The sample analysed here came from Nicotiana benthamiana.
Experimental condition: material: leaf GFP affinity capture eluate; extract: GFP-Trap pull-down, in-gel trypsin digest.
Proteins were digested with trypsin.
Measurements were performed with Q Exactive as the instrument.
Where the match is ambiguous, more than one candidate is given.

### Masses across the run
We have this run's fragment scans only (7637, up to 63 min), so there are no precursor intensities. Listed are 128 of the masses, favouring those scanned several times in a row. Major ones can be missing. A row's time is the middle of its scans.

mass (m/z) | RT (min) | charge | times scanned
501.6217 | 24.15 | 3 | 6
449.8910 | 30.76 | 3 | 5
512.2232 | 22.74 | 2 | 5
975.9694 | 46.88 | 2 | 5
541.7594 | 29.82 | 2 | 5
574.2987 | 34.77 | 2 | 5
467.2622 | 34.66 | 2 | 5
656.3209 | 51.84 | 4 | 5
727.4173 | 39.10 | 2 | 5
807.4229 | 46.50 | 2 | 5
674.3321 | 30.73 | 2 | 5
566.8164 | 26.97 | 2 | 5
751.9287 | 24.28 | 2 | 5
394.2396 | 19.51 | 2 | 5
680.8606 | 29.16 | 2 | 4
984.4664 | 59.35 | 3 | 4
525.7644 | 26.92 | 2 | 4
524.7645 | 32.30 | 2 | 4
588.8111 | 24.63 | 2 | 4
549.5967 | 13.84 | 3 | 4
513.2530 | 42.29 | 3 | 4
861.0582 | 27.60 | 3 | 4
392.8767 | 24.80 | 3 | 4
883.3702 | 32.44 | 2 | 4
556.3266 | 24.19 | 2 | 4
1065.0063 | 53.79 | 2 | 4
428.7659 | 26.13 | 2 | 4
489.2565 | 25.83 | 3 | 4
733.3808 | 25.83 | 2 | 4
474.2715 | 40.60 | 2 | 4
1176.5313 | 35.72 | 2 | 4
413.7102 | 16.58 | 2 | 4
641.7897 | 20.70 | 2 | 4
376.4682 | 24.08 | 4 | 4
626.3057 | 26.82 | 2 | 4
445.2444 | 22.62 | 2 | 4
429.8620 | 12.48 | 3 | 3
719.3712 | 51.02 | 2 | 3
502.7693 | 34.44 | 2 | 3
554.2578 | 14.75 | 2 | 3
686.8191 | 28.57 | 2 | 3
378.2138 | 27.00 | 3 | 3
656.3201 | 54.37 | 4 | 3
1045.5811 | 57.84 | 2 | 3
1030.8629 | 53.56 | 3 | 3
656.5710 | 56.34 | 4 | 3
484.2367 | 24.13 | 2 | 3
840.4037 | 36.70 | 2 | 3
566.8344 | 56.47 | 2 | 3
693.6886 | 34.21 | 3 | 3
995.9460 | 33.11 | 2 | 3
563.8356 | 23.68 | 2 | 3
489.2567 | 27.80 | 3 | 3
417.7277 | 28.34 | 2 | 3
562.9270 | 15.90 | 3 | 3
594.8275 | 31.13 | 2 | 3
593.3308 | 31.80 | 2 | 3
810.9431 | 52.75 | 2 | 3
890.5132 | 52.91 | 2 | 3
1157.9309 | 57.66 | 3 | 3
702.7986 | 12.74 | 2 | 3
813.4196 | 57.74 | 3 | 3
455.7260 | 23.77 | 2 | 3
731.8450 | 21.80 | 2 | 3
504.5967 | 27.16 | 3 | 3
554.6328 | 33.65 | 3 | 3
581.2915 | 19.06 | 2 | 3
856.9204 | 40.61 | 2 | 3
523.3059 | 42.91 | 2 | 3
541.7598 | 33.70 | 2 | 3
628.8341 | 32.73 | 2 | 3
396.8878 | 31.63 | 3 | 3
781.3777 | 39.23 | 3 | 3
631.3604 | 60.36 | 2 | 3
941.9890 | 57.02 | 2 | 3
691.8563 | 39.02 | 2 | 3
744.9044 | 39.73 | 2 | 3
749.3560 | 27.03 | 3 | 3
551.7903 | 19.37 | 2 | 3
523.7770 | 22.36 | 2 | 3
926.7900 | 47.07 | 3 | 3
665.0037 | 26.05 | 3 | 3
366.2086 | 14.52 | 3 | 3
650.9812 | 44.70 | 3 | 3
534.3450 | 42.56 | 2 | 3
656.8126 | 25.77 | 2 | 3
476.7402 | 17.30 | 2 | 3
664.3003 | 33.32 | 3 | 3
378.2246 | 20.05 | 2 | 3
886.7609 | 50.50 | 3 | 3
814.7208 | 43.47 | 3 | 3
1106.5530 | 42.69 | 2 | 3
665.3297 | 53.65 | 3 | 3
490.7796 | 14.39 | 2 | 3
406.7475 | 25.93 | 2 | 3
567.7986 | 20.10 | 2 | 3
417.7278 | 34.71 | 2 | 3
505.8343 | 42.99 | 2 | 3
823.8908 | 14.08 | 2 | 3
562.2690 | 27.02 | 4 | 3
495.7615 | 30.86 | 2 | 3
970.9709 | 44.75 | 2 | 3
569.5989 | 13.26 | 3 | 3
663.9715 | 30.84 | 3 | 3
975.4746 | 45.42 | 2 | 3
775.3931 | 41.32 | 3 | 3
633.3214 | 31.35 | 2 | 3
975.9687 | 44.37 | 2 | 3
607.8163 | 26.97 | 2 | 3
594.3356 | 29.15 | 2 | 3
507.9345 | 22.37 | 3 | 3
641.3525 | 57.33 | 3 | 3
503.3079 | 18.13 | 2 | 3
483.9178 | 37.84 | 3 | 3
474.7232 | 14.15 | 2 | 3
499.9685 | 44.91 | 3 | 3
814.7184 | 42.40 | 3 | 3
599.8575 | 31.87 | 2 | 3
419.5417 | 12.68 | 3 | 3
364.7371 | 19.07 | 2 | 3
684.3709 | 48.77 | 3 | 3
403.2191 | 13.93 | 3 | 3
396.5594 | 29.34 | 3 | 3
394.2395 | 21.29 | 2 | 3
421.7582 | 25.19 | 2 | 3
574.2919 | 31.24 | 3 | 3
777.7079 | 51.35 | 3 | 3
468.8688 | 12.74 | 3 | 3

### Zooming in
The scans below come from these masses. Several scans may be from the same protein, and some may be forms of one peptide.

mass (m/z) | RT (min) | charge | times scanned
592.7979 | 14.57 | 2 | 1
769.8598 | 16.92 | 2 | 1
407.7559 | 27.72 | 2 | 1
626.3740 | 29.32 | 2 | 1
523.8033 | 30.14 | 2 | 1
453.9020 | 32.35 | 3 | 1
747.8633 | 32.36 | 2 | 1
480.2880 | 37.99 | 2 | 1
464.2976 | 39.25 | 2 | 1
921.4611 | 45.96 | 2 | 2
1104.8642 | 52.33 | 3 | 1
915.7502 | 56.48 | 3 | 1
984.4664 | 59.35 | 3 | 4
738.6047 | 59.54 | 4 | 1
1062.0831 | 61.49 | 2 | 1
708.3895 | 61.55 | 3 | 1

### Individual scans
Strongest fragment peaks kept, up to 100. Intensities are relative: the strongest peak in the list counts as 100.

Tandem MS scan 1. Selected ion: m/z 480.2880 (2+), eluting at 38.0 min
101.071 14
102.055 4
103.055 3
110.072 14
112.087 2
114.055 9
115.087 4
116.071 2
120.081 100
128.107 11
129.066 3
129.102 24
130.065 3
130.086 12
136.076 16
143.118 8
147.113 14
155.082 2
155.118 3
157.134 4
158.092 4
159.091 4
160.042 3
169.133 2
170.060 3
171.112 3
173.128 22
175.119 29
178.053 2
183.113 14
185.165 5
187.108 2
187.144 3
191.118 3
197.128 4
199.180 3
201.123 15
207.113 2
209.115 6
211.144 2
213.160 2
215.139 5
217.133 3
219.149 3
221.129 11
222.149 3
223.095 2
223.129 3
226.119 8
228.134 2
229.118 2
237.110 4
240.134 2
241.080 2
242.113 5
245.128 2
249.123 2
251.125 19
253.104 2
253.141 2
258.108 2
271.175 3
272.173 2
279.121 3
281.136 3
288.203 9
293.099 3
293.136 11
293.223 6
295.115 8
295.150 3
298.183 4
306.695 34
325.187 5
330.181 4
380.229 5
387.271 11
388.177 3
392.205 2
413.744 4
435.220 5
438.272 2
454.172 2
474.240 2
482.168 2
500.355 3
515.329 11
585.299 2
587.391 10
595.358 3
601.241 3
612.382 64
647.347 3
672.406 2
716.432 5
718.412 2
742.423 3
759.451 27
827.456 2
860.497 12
Putative peptide: VTFPQVLR 0.99
From: Sodium/hydrogen exchanger 8-like isoform X1 (LOC104235909, A0A1U7XNG9, Nicotiana sylvestris)
Marked peaks: 101.071: immonium Q; 112.087: immonium R-NH3; 120.081: immonium F; 158.092: y1-NH3; 173.128: a2; 175.119: y1; 183.113: b2-H2O; 185.165: internal VL-CO; 201.123: b2; 213.160: internal VL; 217.133: internal FP-CO; 221.129: internal TF-CO; 226.119: internal PQ; 228.134: internal QV; 245.128: internal FP; 249.123: internal TF; 271.175: y2-NH3; 288.203: y2; 298.183: y5-NH3++; 306.695: y5++; 325.187: internal PQV; 330.181: b3-H2O; 380.229: y6++; 387.271: y3; 438.272: internal PQVL; 515.329: y4; 595.358: y5-NH3; 612.382: y5; 742.423: y6-NH3; 759.451: y6; 860.497: y7

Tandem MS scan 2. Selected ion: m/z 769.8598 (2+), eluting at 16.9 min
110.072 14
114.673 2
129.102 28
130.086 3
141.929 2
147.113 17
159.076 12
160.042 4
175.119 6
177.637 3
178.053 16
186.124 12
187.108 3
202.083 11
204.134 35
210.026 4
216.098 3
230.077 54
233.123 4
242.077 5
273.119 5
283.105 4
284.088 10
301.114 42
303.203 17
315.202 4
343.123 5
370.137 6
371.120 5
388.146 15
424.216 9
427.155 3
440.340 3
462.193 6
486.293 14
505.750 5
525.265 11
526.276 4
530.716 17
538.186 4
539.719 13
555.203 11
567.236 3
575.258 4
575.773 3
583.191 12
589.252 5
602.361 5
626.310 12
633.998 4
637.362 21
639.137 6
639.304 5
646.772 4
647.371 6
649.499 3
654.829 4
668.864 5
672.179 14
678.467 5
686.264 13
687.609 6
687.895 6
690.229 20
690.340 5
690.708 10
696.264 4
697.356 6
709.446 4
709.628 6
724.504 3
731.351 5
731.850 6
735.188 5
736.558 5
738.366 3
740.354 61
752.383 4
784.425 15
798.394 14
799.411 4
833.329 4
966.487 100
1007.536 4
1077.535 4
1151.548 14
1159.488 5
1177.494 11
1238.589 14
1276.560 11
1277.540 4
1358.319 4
Putative peptide: NDASGQPATATTGGYK 0.95
From: Nicalin-1-like isoform X1 (LOC104240325, A0A1U7XRB6, Nicotiana sylvestris)
Marked peaks: 129.102: y1-H2O; 130.086: y1-NH3; 147.113: y1; 202.083: a2; 216.098: internal ASG; 230.077: b2; 273.119: a3; 283.105: b3-H2O; 284.088: b3-NH3; 301.114: b3; 370.137: b4-H2O; 371.120: b4-NH3; 388.146: b4; 424.216: y4; 427.155: b5-H2O; 525.265: y5; 626.310: y6; 697.356: y7; 798.394: y8; 966.487: y10; 1077.535: y11-NH3; 1151.548: y12; 1238.589: y13

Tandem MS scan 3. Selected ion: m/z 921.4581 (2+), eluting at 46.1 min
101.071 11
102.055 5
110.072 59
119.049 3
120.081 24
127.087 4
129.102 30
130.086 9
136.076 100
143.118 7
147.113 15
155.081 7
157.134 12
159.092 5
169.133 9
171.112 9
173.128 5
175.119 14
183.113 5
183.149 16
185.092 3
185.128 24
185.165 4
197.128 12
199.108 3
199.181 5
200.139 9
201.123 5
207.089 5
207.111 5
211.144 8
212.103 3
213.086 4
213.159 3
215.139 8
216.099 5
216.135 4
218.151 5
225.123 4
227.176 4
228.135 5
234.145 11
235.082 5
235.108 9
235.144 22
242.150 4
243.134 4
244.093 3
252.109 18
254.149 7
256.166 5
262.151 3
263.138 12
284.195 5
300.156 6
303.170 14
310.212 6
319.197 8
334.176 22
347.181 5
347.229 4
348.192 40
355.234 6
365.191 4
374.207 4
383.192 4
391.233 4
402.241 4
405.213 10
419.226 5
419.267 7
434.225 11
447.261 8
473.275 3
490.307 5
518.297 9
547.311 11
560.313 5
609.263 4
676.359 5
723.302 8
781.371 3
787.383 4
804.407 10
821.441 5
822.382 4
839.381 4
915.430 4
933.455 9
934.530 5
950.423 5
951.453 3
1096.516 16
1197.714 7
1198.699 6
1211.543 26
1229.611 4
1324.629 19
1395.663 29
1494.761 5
Putative peptide: LAYVALDYEQELDTAK 0.99
From: Actin-103 (P93376, Nicotiana tabacum)
Marked peaks: 101.071: immonium Q; 102.055: immonium E; 129.102: y1-H2O; 130.086: y1-NH3; 136.076: immonium Y; 147.113: y1; 157.134: a2; 185.128: b2; 200.139: y2-H2O; 201.123: y2-NH3; 218.151: y2; 284.195: internal VAL; 300.156: internal ALD; 319.197: y3; 334.176: internal AYV; 348.192: b3; 405.213: internal AYVA; 419.267: a4; 434.225: y4; 447.261: b4; 490.307: a5; 518.297: b5; 547.311: y5; 787.383: y7-NH3; 804.407: y7; 933.455: y8; 1096.516: y9; 1211.543: y10; 1324.629: y11; 1395.663: y12

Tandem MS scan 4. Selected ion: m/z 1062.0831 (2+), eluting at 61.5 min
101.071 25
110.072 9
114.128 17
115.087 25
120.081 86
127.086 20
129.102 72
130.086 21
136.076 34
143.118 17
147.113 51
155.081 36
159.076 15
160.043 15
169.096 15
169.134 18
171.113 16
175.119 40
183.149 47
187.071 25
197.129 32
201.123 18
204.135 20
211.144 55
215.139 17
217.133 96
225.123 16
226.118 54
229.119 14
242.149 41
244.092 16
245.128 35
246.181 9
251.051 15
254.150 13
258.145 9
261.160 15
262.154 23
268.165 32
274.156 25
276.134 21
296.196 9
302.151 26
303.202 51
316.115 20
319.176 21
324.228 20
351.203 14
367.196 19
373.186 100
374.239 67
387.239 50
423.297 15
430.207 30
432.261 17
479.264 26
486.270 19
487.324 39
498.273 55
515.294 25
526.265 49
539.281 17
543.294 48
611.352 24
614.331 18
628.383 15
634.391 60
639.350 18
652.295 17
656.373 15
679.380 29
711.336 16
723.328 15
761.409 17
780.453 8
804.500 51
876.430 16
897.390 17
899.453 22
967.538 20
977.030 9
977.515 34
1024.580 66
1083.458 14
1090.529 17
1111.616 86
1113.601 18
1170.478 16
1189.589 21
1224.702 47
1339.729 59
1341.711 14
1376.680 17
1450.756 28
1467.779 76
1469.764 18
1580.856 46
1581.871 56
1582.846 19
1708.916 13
Putative peptide: LGPFQLQDLSGYGIFLAGVK 0.99
From: Peroxisomal fatty acid beta-oxidation multifunctional protein AIM1-like (LOC104235287, A0A1U7XCC7, Nicotiana sylvestris)
Marked peaks: 101.071: immonium Q; 120.081: immonium F; 129.102: y1-H2O; 130.086: y1-NH3; 136.076: immonium Y; 143.118: a2; 147.113: y1; 171.113: b2; 242.149: internal LAG; 246.181: y2; 258.145: internal LSG; 268.165: b3; 302.151: internal GPF; 303.202: y3; 373.186: internal PFQ; 374.239: y4; 430.207: internal GPFQ; 486.270: internal PFQL; 487.324: y5; 515.294: a5; 526.265: b5-NH3; 543.294: b5; 614.331: internal PFQLQ; 628.383: a6; 634.391: y6; 639.350: b6-NH3; 656.373: b6; 804.500: y8; 899.453: b8; 977.030: y18++; 1024.580: y10; 1111.616: y11; 1224.702: y12; 1339.729: y13; 1376.680: b13; 1450.756: y14-NH3; 1467.779: y14; 1580.856: y15; 1581.871: y15 M+1; 1708.916: y16

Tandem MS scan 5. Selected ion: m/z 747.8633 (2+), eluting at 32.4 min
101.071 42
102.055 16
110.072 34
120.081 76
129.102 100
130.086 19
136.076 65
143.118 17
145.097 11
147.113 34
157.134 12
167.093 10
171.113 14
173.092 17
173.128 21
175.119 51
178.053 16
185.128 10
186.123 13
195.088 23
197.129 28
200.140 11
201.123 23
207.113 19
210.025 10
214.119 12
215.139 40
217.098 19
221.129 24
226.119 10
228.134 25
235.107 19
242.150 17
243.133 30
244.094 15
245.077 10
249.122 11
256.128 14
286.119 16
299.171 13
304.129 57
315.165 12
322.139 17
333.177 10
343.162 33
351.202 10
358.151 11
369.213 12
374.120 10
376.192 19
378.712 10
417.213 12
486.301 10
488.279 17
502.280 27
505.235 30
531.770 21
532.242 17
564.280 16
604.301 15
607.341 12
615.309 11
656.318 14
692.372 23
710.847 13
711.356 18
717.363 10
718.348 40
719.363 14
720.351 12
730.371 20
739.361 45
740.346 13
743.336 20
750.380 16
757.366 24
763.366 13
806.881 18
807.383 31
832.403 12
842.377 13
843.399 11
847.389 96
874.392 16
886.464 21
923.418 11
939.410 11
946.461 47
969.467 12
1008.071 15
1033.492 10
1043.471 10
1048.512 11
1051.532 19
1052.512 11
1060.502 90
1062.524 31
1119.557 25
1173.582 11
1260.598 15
Putative peptide: FSSINVENVESNR 0.99
From: Fructose-bisphosphate aldolase (LOC104236811, A0A1U7XHJ7, Nicotiana sylvestris)
Marked peaks: 102.055: immonium E; 120.081: immonium F; 175.119: y1; 207.113: a2; 217.098: b2-H2O; 235.107: b2; 304.129: b3-H2O; 315.165: internal SIN; 322.139: b3; 343.162: internal NVE; 376.192: y3; 417.213: b4-H2O; 505.235: y4; 532.242: b5-NH3; 604.301: y5; 718.348: y6; 847.389: y7; 874.392: b8-NH3; 946.461: y8; 1043.471: y9-NH3; 1060.502: y9; 1173.582: y10; 1260.598: y11

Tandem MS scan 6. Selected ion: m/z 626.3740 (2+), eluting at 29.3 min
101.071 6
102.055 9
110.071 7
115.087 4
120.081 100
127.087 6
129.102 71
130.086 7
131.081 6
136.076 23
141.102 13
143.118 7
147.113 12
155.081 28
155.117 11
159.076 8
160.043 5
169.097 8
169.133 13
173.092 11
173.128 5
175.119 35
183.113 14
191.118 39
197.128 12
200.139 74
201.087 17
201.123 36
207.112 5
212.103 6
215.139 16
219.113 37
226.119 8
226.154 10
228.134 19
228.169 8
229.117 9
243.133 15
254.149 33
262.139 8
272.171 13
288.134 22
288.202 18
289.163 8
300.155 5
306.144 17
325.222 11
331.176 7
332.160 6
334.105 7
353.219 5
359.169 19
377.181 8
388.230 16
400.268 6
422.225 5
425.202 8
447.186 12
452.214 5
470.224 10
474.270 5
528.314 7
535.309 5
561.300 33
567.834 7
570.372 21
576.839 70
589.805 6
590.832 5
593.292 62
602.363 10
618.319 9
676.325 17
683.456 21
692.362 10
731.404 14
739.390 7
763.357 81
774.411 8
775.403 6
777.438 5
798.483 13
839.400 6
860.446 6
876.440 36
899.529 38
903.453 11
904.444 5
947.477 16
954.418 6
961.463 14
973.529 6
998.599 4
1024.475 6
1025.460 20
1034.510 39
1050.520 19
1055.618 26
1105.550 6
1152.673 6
Putative peptide: VPGVTDIGLKPR 0.99
From: Peroxisomal fatty acid beta-oxidation multifunctional protein AIM1-like (LOC104235287, A0A1U7XCC7, Nicotiana sylvestris)
Marked peaks: 169.133: a2; 175.119: y1; 197.128: b2; 226.154: a3; 254.149: b3; 272.171: y2; 325.222: a4; 353.219: b4; 400.268: y3; 470.224: internal PGVTD; 528.314: y10++; 567.834: y11-H2O++; 570.372: y5; 576.839: y11++; 683.456: y6; 798.483: y7; 899.529: y8; 998.599: y9; 1055.618: y10; 1152.673: y11
Probable co-eluting peptide: FASAISDSGEIR [z=2] - 219.113: b2; 288.202: y2; 306.144: b3; 377.181: b4; 561.300: y5; 676.325: y6; 763.357: y7; 876.440: y8; 947.477: y9; 1034.510: y10; 1105.550: y11

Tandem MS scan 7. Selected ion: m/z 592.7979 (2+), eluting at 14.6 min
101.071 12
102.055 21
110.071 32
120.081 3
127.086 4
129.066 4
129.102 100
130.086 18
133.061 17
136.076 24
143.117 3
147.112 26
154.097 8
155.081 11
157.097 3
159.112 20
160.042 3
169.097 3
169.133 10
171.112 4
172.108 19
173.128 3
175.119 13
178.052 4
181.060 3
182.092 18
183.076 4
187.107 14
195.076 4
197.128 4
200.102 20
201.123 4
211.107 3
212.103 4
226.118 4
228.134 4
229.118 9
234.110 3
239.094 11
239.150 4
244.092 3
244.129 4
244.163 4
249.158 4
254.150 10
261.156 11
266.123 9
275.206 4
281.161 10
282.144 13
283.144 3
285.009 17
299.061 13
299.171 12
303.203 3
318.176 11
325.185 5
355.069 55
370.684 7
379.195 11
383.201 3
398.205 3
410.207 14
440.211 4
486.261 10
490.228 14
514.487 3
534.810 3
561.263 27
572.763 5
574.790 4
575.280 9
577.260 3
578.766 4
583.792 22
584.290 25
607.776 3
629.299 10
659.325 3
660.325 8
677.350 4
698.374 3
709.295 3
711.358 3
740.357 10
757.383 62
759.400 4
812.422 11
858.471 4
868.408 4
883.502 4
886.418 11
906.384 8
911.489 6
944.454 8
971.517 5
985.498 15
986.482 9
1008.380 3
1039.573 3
Putative peptide: QAVEPVAGDGNK 0.99
From: Auxin transport protein BIG (LOC104234061, A0A1U7X4R9, Nicotiana sylvestris)
Marked peaks: 101.071: a1; 102.055: immonium E; 129.102: y1-H2O; 130.086: y1-NH3; 147.112: y1; 172.108: a2; 182.092: b2-H2O; 183.076: b2-NH3; 200.102: b2; 228.134: internal VAG; 244.092: internal AGD; 244.129: y2-NH3; 261.156: y2; 281.161: b3-H2O; 282.144: b3-NH3; 299.171: b3; 318.176: y3; 325.185: internal PVAG; 370.684: y8-NH3++; 379.195: y8++; 410.207: b4-H2O; 440.211: internal PVAGD; 490.228: y5; 561.263: y6; 583.792: p-H2O++; 584.290: p-NH3++; 660.325: y7; 677.350: b7-H2O; 740.357: y8-NH3; 757.383: y8; 868.408: y9-H2O; 886.418: y9; 985.498: y10

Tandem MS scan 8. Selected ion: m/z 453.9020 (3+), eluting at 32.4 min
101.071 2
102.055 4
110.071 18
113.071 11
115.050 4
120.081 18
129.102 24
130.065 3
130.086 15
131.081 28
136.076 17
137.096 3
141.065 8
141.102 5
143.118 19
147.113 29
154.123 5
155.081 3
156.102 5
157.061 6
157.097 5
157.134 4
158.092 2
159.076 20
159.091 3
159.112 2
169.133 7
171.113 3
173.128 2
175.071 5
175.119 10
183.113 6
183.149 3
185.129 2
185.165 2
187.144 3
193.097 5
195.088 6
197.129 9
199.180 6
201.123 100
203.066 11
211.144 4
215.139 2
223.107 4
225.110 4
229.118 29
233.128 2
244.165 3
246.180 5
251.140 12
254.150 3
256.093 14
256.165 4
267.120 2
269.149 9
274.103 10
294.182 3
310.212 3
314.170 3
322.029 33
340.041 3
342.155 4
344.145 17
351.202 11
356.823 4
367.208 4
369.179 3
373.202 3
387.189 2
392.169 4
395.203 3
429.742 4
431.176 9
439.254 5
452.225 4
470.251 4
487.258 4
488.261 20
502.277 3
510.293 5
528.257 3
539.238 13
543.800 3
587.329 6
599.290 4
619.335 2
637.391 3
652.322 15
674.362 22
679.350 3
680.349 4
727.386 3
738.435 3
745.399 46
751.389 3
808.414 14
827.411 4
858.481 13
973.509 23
Putative peptide: ASDIDIASVHGFK 0.99
From: Peroxisomal fatty acid beta-oxidation multifunctional protein AIM1-like (LOC104235287, A0A1U7XCC7, Nicotiana sylvestris)
Marked peaks: 110.071: immonium H; 120.081: immonium F; 129.102: y1-H2O; 130.086: y1-NH3; 131.081: a2; 141.065: b2-H2O; 147.113: y1; 159.076: b2; 256.093: b3-H2O; 274.103: b3; 294.182: y2; 342.155: internal HGF; 344.145: internal DID; 351.202: y3; 369.179: b4-H2O; 373.202: y7++; 387.189: b4; 395.203: internal ASVH; 429.742: y8++; 431.176: internal SDID; 470.251: y4-H2O; 487.258: y9++; 488.261: y4; 543.800: y10++; 587.329: y5; 674.362: y6; 680.349: p++; 727.386: y7-H2O; 745.399: y7; 858.481: y8; 973.509: y9

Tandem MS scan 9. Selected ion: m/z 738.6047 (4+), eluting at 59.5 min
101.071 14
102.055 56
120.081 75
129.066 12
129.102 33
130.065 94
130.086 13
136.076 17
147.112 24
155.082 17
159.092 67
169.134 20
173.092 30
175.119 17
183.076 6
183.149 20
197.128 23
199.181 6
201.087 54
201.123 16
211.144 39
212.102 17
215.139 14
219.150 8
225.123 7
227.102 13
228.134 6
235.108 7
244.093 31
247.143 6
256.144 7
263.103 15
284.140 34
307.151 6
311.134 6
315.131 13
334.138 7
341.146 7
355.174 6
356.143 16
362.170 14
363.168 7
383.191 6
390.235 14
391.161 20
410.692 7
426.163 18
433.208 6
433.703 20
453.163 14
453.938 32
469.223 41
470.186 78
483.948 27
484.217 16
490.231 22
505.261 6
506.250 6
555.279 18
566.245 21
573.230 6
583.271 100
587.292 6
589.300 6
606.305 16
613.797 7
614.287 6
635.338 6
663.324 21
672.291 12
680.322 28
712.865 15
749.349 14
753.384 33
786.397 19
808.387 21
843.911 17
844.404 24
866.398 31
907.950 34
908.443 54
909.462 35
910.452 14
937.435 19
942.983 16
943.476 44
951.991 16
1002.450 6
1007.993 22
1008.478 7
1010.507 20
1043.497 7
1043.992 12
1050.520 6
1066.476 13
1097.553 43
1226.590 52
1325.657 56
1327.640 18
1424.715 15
Putative peptide: NPEEIPWAEAGADFVVESTGVFTDKDK 0.98
From: Glyceraldehyde-3-phosphate dehydrogenase, cytosolic (GAPC, P09094, Nicotiana tabacum)
Marked peaks: 101.071: internal AG-CO; 102.055: immonium E; 120.081: immonium F; 129.066: internal AG; 129.102: y1-H2O; 130.086: y1-NH3; 147.112: y1; 159.092: immonium W; 173.092: internal AE-CO; 183.076: internal AE-H2O; 183.149: internal IP-CO; 201.087: internal AE; 211.144: internal IP; 212.102: b2; 219.150: internal FV-CO; 227.102: internal PE; 235.108: internal DF-CO; 244.093: internal GAD; 247.143: internal FV; 256.144: internal PW-CO; 263.103: internal DF; 284.140: internal PW; 315.131: internal AGAD; 334.138: internal ADF; 341.146: b3; 355.174: internal PWA; 356.143: internal PEE; 362.170: internal DFV; 390.235: y3; 391.161: internal GADF; 433.208: internal ADFV; 453.163: b4-NH3; 470.186: b4; 484.217: internal PWAE; 505.261: y4; 555.279: a5; 566.245: b5-NH3; 583.271: b5; 606.305: y5; 613.797: y11++; 663.324: y12++; 680.322: b6; 712.865: y13++; 753.384: y6; 786.397: y14++; 843.911: y15++; 866.398: b7; 907.950: y17++; 908.443: y17++ M+1; 909.462: y8; 937.435: b8; 943.476: y18++; 1007.993: y19++; 1010.507: y9; 1043.497: y20++; 1043.992: y20++ M+1; 1066.476: b9; 1097.553: y10; 1226.590: y11; 1325.657: y12; 1424.715: y13

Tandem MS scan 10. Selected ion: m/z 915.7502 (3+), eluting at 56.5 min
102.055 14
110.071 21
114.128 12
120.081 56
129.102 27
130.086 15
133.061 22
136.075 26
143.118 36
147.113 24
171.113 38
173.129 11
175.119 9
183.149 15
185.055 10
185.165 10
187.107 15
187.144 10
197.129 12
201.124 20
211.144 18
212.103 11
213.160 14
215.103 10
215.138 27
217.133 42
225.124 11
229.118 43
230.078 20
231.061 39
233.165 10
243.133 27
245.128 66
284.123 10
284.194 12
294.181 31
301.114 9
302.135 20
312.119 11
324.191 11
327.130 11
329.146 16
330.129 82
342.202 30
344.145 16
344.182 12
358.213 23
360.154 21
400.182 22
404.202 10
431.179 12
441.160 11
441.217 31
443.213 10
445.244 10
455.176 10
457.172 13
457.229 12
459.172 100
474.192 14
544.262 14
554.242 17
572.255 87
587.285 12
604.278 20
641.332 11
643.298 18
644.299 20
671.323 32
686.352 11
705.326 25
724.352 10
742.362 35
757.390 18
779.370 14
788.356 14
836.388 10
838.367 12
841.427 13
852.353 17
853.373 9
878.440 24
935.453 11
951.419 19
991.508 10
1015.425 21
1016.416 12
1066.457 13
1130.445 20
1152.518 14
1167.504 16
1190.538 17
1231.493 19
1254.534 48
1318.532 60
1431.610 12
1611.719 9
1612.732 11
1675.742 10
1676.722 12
Putative peptide: DDVELVAVNDPFISTDYM[+15.9949]TYM[+15.9949]FK 0.99
From: Glyceraldehyde-3-phosphate dehydrogenase, cytosolic (GAPC, P09094, Nicotiana tabacum)
Marked peaks: 102.055: immonium E; 120.081: immonium F; 129.102: y1-H2O; 130.086: y1-NH3; 136.075: immonium Y; 143.118: internal VA-CO; 147.113: y1; 171.113: internal VA; 173.129: internal IS-CO; 185.165: internal LV-CO; 187.107: internal DV-CO; 201.124: internal IS; 213.160: internal LV; 215.103: internal DV; 215.138: internal EL-CO; 217.133: internal PF-CO; 225.124: internal EL-H2O; 229.118: internal VE; 230.078: internal ND; 231.061: b2; 243.133: internal EL; 245.128: internal PF; 284.194: internal LVA; 294.181: y2; 302.135: a3; 312.119: b3-H2O; 324.191: internal VEL-H2O; 327.130: internal NDP; 329.146: internal VND; 330.129: b3; 342.202: internal VEL; 344.145: internal DVE; 358.213: internal PFI; 360.154: internal DPF; 400.182: internal AVND; 431.179: a4; 441.160: b4-H2O; 441.217: y3; 445.244: internal PFIS; 457.229: internal DVEL; 459.172: b4; 544.262: a5; 554.242: b5-H2O; 572.255: b5; 604.278: y4; 641.332: y5-CH4SO; 671.323: b6; 705.326: y5; 724.352: b7-H2O; 742.362: b7; 838.367: y13++; 841.427: b8; 852.353: y6; 1015.425: y7; 1066.457: y8-CH4SO; 1130.445: y8; 1167.504: y9-CH4SO; 1231.493: y9; 1254.534: y10-CH4SO; 1318.532: y10; 1431.610: y11; 1675.742: y13

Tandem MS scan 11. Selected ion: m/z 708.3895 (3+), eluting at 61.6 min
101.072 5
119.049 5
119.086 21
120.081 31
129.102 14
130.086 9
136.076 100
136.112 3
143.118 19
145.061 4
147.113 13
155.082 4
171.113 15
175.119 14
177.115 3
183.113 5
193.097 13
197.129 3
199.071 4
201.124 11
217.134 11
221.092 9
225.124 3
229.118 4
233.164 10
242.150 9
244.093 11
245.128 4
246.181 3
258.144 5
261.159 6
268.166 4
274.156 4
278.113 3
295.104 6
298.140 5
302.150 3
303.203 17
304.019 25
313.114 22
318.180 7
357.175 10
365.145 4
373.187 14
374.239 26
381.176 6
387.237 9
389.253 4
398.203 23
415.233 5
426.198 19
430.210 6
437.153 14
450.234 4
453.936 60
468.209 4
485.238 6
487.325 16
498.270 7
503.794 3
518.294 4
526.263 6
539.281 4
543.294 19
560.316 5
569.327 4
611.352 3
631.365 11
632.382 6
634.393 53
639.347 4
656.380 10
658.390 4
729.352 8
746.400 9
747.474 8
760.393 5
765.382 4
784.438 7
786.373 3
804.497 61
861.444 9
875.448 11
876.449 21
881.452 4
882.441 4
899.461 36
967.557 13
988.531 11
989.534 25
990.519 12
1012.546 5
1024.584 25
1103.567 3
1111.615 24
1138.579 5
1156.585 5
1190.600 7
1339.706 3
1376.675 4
The same neutral mass as scan 4, in a different charge state and at about the same time. The peaks in common include scan 4's y2, y3, y4, y5, y6, y8, y10 and y11.
Putative peptide: LGPFQLQDLSGYGIFLAGVK 0.99
From: Peroxisomal fatty acid beta-oxidation multifunctional protein AIM1-like (LOC104235287, A0A1U7XCC7, Nicotiana sylvestris)
Marked peaks: 101.072: immonium Q; 120.081: immonium F; 129.102: y1-H2O; 130.086: y1-NH3; 136.076: immonium Y; 143.118: a2; 145.061: internal SG; 147.113: y1; 155.082: internal GP; 171.113: b2; 183.113: internal LS-H2O; 193.097: internal GY-CO; 201.124: internal LS; 217.134: internal PF-CO; 221.092: internal GY; 229.118: internal DL; 233.164: internal IF-CO; 242.150: internal QL; 244.093: internal QD; 245.128: internal PF; 246.181: y2; 258.144: internal LSG; 261.159: internal IF; 268.166: b3; 278.113: internal GYG; 302.150: internal GPF; 303.203: y3; 318.180: internal GIF; 357.175: internal LQD; 365.145: internal SGYG; 373.187: internal PFQ; 374.239: y4; 387.237: a4; 415.233: b4; 430.210: internal GPFQ; 485.238: internal QLQD; 487.325: y5; 526.263: b5-NH3; 543.294: b5; 634.393: y6; 639.347: b6-NH3; 656.380: b6; 729.352: internal PFQLQD; 747.474: y7; 784.438: b7; 804.497: y8; 881.452: b8-H2O; 882.441: b8-NH3; 899.461: b8; 967.557: y9; 1012.546: b9; 1024.584: y10; 1111.615: y11; 1138.579: b11-H2O; 1376.675: b13

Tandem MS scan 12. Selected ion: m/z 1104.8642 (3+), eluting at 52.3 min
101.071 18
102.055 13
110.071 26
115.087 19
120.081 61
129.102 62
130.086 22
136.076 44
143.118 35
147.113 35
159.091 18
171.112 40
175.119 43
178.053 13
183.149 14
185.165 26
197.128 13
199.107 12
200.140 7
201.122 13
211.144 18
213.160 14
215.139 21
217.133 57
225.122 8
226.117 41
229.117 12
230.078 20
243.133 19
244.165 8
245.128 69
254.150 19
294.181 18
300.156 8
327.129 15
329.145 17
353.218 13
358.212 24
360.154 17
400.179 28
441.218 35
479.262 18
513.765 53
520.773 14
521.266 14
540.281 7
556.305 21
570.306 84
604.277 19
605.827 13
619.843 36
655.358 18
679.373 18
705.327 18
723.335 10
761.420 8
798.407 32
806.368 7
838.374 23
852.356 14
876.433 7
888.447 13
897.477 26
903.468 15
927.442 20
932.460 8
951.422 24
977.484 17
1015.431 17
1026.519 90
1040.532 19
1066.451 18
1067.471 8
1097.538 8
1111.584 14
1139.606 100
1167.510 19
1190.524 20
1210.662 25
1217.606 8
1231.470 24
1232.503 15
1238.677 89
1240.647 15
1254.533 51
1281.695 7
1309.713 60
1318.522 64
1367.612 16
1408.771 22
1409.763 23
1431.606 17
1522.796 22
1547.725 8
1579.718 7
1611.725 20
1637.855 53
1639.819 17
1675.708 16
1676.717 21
Against scan 10, this peptide measures about 567.34 Da heavier. Shared peaks include scan 10's y3, y4, y5, y6, y7, y10, y11 and y13++. Shifted by that mass: that scan's b2 to 798.407 (b7 here), b3 to 897.477 (b8 here), b4 to 1026.519 (b9 here), b5 to 1139.606 (b10 here), b6 to 1238.677 (b11 here).
Putative peptide: VALQRDDVELVAVNDPFISTDYM[+15.9949]TYM[+15.9949]FK 0.99
From: Glyceraldehyde-3-phosphate dehydrogenase, cytosolic (GAPC, P09094, Nicotiana tabacum)
Marked peaks: 101.071: immonium Q; 102.055: immonium E; 120.081: immonium F; 129.102: y1-H2O; 130.086: y1-NH3; 136.076: immonium Y; 143.118: a2; 147.113: y1; 171.112: b2; 185.165: internal LV-CO; 201.122: internal IS; 213.160: internal LV; 215.139: internal EL-CO; 217.133: internal PF-CO; 225.122: internal EL-H2O; 229.117: internal VE; 230.078: internal ND; 243.133: internal EL; 245.128: internal PF; 294.181: y2; 327.129: internal NDP; 329.145: internal VND; 358.212: internal PFI; 360.154: internal DPF; 400.179: internal AVND; 441.218: y3; 513.765: b9++; 540.281: y4-CH4SO; 570.306: b10++; 604.277: y4; 619.843: b11++; 655.358: b12++; 705.327: y5; 798.407: b7; 806.368: y13-CH4SO++; 838.374: y13++; 852.356: y6; 897.477: b8; 951.422: y7-CH4SO; 1015.431: y7; 1026.519: b9; 1066.451: y8-CH4SO; 1139.606: b10; 1238.677: b11; 1254.533: y10-CH4SO; 1309.713: b12; 1318.522: y10; 1367.612: y11-CH4SO; 1408.771: b13; 1409.763: b13 M+1; 1431.606: y11; 1522.796: b14; 1637.855: b15

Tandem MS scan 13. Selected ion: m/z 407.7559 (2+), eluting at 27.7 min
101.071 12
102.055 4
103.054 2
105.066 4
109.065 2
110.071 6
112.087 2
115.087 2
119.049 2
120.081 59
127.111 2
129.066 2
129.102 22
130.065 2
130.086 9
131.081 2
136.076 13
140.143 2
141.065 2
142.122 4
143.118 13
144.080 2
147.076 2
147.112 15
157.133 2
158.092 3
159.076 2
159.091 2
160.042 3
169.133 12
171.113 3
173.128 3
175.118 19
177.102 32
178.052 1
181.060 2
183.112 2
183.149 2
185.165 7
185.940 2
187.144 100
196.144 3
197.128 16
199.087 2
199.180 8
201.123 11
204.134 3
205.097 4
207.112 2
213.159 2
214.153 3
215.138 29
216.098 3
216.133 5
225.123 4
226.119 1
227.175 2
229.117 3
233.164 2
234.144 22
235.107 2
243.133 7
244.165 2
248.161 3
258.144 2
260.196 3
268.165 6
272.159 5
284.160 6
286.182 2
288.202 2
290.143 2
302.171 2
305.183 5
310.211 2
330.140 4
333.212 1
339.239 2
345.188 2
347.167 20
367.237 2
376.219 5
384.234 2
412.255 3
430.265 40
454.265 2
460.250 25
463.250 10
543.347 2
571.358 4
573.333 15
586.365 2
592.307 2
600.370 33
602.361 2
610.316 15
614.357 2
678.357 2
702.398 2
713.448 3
Putative peptide: TLGLPVSK 0.99
From: glycerate dehydrogenase (LOC104231464, A0A1U7X7A4, Nicotiana sylvestris)
Marked peaks: 129.102: y1-H2O; 130.086: y1-NH3; 147.112: y1; 187.144: a2; 197.128: b2-H2O; 215.138: b2; 216.133: y2-H2O; 234.144: y2; 244.165: a3; 268.165: internal GLP; 272.159: b3; 284.160: internal PVS; 310.211: internal LPV; 333.212: y3; 367.237: b4-H2O; 412.255: y4-H2O; 430.265: y4; 543.347: y5; 600.370: y6; 713.448: y7

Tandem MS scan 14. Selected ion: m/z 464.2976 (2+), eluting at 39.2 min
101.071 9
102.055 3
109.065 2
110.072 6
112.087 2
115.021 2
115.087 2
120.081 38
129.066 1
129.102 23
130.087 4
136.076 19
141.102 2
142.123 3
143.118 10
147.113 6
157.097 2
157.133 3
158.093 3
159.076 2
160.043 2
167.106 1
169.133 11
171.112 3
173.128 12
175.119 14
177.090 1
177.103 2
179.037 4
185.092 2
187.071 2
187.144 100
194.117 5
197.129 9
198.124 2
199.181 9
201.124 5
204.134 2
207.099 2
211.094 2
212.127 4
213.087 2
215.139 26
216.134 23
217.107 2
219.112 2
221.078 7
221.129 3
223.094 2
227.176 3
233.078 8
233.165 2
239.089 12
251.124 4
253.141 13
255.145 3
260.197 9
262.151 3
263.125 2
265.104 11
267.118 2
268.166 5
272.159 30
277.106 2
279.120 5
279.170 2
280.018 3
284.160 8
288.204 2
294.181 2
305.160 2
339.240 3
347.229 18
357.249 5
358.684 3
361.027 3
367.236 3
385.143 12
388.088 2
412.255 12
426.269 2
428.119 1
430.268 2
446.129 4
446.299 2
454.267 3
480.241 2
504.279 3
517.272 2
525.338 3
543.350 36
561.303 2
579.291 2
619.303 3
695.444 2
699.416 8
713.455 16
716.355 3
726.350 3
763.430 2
Compared with scan 13, the neutral mass is about 113.08 Da heavier. The peaks in common include scan 13's b2 and b3. Moved by the same mass: that scan's y1 to 260.197 (y2 here), y2 to 347.229 (y3 here), y3 to 446.299 (y4 here), y4 to 543.350 (y5 here), y6 to 713.455 (y7 here).
Putative peptide: TLGLPVSKL 0.99
From: glycerate dehydrogenase (LOC104231464, A0A1U7X7A4, Nicotiana sylvestris)
Marked peaks: 187.144: a2; 197.129: b2-H2O; 215.139: b2; 260.197: y2; 268.166: internal GLP; 272.159: b3; 284.160: internal PVS; 347.229: y3; 367.236: b4-H2O; 412.255: internal PVSK; 446.299: y4; 525.338: y5-H2O; 543.350: y5; 695.444: y7-H2O; 713.455: y7

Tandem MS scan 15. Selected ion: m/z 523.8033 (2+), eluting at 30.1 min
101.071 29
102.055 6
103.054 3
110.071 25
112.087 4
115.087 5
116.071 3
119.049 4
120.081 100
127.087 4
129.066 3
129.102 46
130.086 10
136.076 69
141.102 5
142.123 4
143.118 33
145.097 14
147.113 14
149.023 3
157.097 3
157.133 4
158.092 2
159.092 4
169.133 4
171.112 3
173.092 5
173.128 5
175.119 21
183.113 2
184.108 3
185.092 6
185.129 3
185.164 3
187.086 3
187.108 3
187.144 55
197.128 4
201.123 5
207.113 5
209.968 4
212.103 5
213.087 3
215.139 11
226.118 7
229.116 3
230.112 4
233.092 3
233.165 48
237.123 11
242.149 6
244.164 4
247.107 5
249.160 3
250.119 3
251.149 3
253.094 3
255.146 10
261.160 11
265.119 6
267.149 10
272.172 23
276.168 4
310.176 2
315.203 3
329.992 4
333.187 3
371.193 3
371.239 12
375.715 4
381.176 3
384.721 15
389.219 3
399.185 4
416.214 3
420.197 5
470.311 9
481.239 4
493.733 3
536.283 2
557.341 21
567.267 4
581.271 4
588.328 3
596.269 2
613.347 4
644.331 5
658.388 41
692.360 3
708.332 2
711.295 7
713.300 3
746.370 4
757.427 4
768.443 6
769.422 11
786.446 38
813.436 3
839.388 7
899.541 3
Putative peptide: FLQTSVVPR 0.99
From: Sodium/hydrogen exchanger 8-like isoform X1 (LOC104235909, A0A1U7XNG9, Nicotiana sylvestris)
Marked peaks: 101.071: immonium Q; 112.087: immonium R-NH3; 120.081: immonium F; 158.092: y1-NH3; 175.119: y1; 233.165: a2; 255.146: y2-NH3; 261.160: b2; 272.172: y2; 371.239: y3; 384.721: y7-H2O++; 389.219: b3; 416.214: internal QTSV; 470.311: y4; 557.341: y5; 658.388: y6; 757.427: b7-H2O; 768.443: y7-H2O; 769.422: y7-NH3; 786.446: y7; 899.541: y8

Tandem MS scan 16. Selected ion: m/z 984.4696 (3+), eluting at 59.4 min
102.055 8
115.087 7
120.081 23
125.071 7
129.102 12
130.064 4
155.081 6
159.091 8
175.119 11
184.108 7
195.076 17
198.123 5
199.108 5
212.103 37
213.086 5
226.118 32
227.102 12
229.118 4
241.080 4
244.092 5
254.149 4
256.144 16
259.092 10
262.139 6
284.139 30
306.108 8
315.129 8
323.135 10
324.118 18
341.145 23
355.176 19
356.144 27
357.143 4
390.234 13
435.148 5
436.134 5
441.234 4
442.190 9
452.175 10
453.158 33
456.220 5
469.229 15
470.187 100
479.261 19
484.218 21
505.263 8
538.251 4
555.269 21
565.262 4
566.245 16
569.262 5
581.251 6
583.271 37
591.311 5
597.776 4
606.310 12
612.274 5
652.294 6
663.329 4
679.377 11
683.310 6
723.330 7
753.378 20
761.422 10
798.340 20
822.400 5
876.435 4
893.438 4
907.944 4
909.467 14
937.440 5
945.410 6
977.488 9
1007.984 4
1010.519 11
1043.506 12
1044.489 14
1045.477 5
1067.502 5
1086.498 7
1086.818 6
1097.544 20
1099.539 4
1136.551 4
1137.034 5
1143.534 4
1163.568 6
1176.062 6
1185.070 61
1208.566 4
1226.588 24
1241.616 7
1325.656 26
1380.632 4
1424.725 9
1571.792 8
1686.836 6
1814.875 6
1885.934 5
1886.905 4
Same neutral mass as scan 9, in a different charge state and at about the same time. Shared peaks include scan 9's y10, y11, y12, y12++, y13, y17++, y19++ and y20++.
Putative peptide: NPEEIPWAEAGADFVVESTGVFTDKDK 0.99
From: Glyceraldehyde-3-phosphate dehydrogenase, cytosolic (GAPC, P09094, Nicotiana tabacum)
Marked peaks: 102.055: immonium E; 120.081: immonium F; 129.102: y1-H2O; 159.091: immonium W; 184.108: a2; 195.076: b2-NH3; 199.108: internal PE-CO; 212.103: b2; 227.102: internal PE; 229.118: internal VE; 241.080: internal EE-H2O; 244.092: internal GAD; 256.144: internal PW-CO; 259.092: internal EE; 262.139: y2; 284.139: internal PW; 315.129: internal AGAD; 323.135: b3-H2O; 324.118: b3-NH3; 341.145: b3; 355.176: internal PWA; 356.144: internal PEE; 390.234: y3; 442.190: a4; 452.175: b4-H2O; 453.158: b4-NH3; 469.229: internal PEEI; 470.187: b4; 484.218: internal PWAE; 505.263: y4; 565.262: b5-H2O; 566.245: b5-NH3; 583.271: b5; 606.310: y5; 612.274: internal PWAEAG; 663.329: y12++; 753.378: y6; 907.944: y17++; 909.467: y8; 937.440: b8; 1007.984: y19++; 1010.519: y9; 1043.506: y20++; 1097.544: y10; 1136.551: y21++; 1176.062: y22-H2O++; 1185.070: y22++; 1226.588: y11; 1241.616: y23++; 1325.656: y12; 1424.725: y13; 1571.792: y14; 1686.836: y15; 1814.875: y17; 1885.934: y18

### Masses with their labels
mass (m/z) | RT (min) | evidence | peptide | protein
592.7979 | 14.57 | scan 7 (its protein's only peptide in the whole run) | QAVEPVAGDGNK | Auxin transport protein BIG (A0A1U7X4R9) (rests on one peptide)
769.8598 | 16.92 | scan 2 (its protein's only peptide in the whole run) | NDASGQPATATTGGYK | Nicalin-1-like isoform X1 (A0A1U7XRB6) (rests on one peptide)
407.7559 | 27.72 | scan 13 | TLGLPVSK | glycerate dehydrogenase (A0A1U7X7A4)
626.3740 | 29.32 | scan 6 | VPGVTDIGLKPR | Peroxisomal fatty acid beta-oxidation multifunctional protein AIM1-like (A0A1U7XCC7)
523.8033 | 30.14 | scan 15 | FLQTSVVPR | Sodium/hydrogen exchanger 8-like isoform X1 (A0A1U7XNG9)
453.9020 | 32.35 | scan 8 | ASDIDIASVHGFK | Peroxisomal fatty acid beta-oxidation multifunctional protein AIM1-like (A0A1U7XCC7)
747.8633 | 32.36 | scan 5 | FSSINVENVESNR | Fructose-bisphosphate aldolase (A0A1U7XHJ7)
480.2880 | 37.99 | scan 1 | VTFPQVLR | Sodium/hydrogen exchanger 8-like isoform X1 (A0A1U7XNG9)
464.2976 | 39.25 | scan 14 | TLGLPVSKL | glycerate dehydrogenase (A0A1U7X7A4)
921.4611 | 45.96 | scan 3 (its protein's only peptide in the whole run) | LAYVALDYEQELDTAK | Actin-103 (P93376) (rests on one peptide)
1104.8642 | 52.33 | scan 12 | VALQRDDVELVAVNDPFISTDYM[+15.9949]TYM[+15.9949]FK | GAPC
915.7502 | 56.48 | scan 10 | DDVELVAVNDPFISTDYM[+15.9949]TYM[+15.9949]FK | GAPC
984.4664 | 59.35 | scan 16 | NPEEIPWAEAGADFVVESTGVFTDKDK | GAPC
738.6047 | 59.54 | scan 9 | NPEEIPWAEAGADFVVESTGVFTDKDK | GAPC
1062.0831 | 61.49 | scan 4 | LGPFQLQDLSGYGIFLAGVK | Peroxisomal fatty acid beta-oxidation multifunctional protein AIM1-like (A0A1U7XCC7)
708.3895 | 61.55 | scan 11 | LGPFQLQDLSGYGIFLAGVK | Peroxisomal fatty acid beta-oxidation multifunctional protein AIM1-like (A0A1U7XCC7)

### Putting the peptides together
- Scans 1 and 15: 2 peptides of Sodium/hydrogen exchanger 8-like isoform X1 (LOC104235909, A0A1U7XNG9, Nicotiana sylvestris). These scans cover residues 590-598 and 663-670 of its 1154 residues.
- Scans 4, 6, 8 and 11: 3 peptides of Peroxisomal fatty acid beta-oxidation multifunctional protein AIM1-like (LOC104235287, A0A1U7XCC7, Nicotiana sylvestris). These scans cover residues 291-302, 525-544 and 643-655 of its 710 residues.
- Scans 9, 10, 12 and 16: 3 peptides of Glyceraldehyde-3-phosphate dehydrogenase, cytosolic (GAPC, P09094, Nicotiana tabacum). These scans cover residues 10-37 and 72-98 of its 326 residues.
- Scans 13 and 14: 2 peptides of glycerate dehydrogenase (LOC104231464, A0A1U7X7A4, Nicotiana sylvestris). These scans cover residues 378-386 of its 386 residues.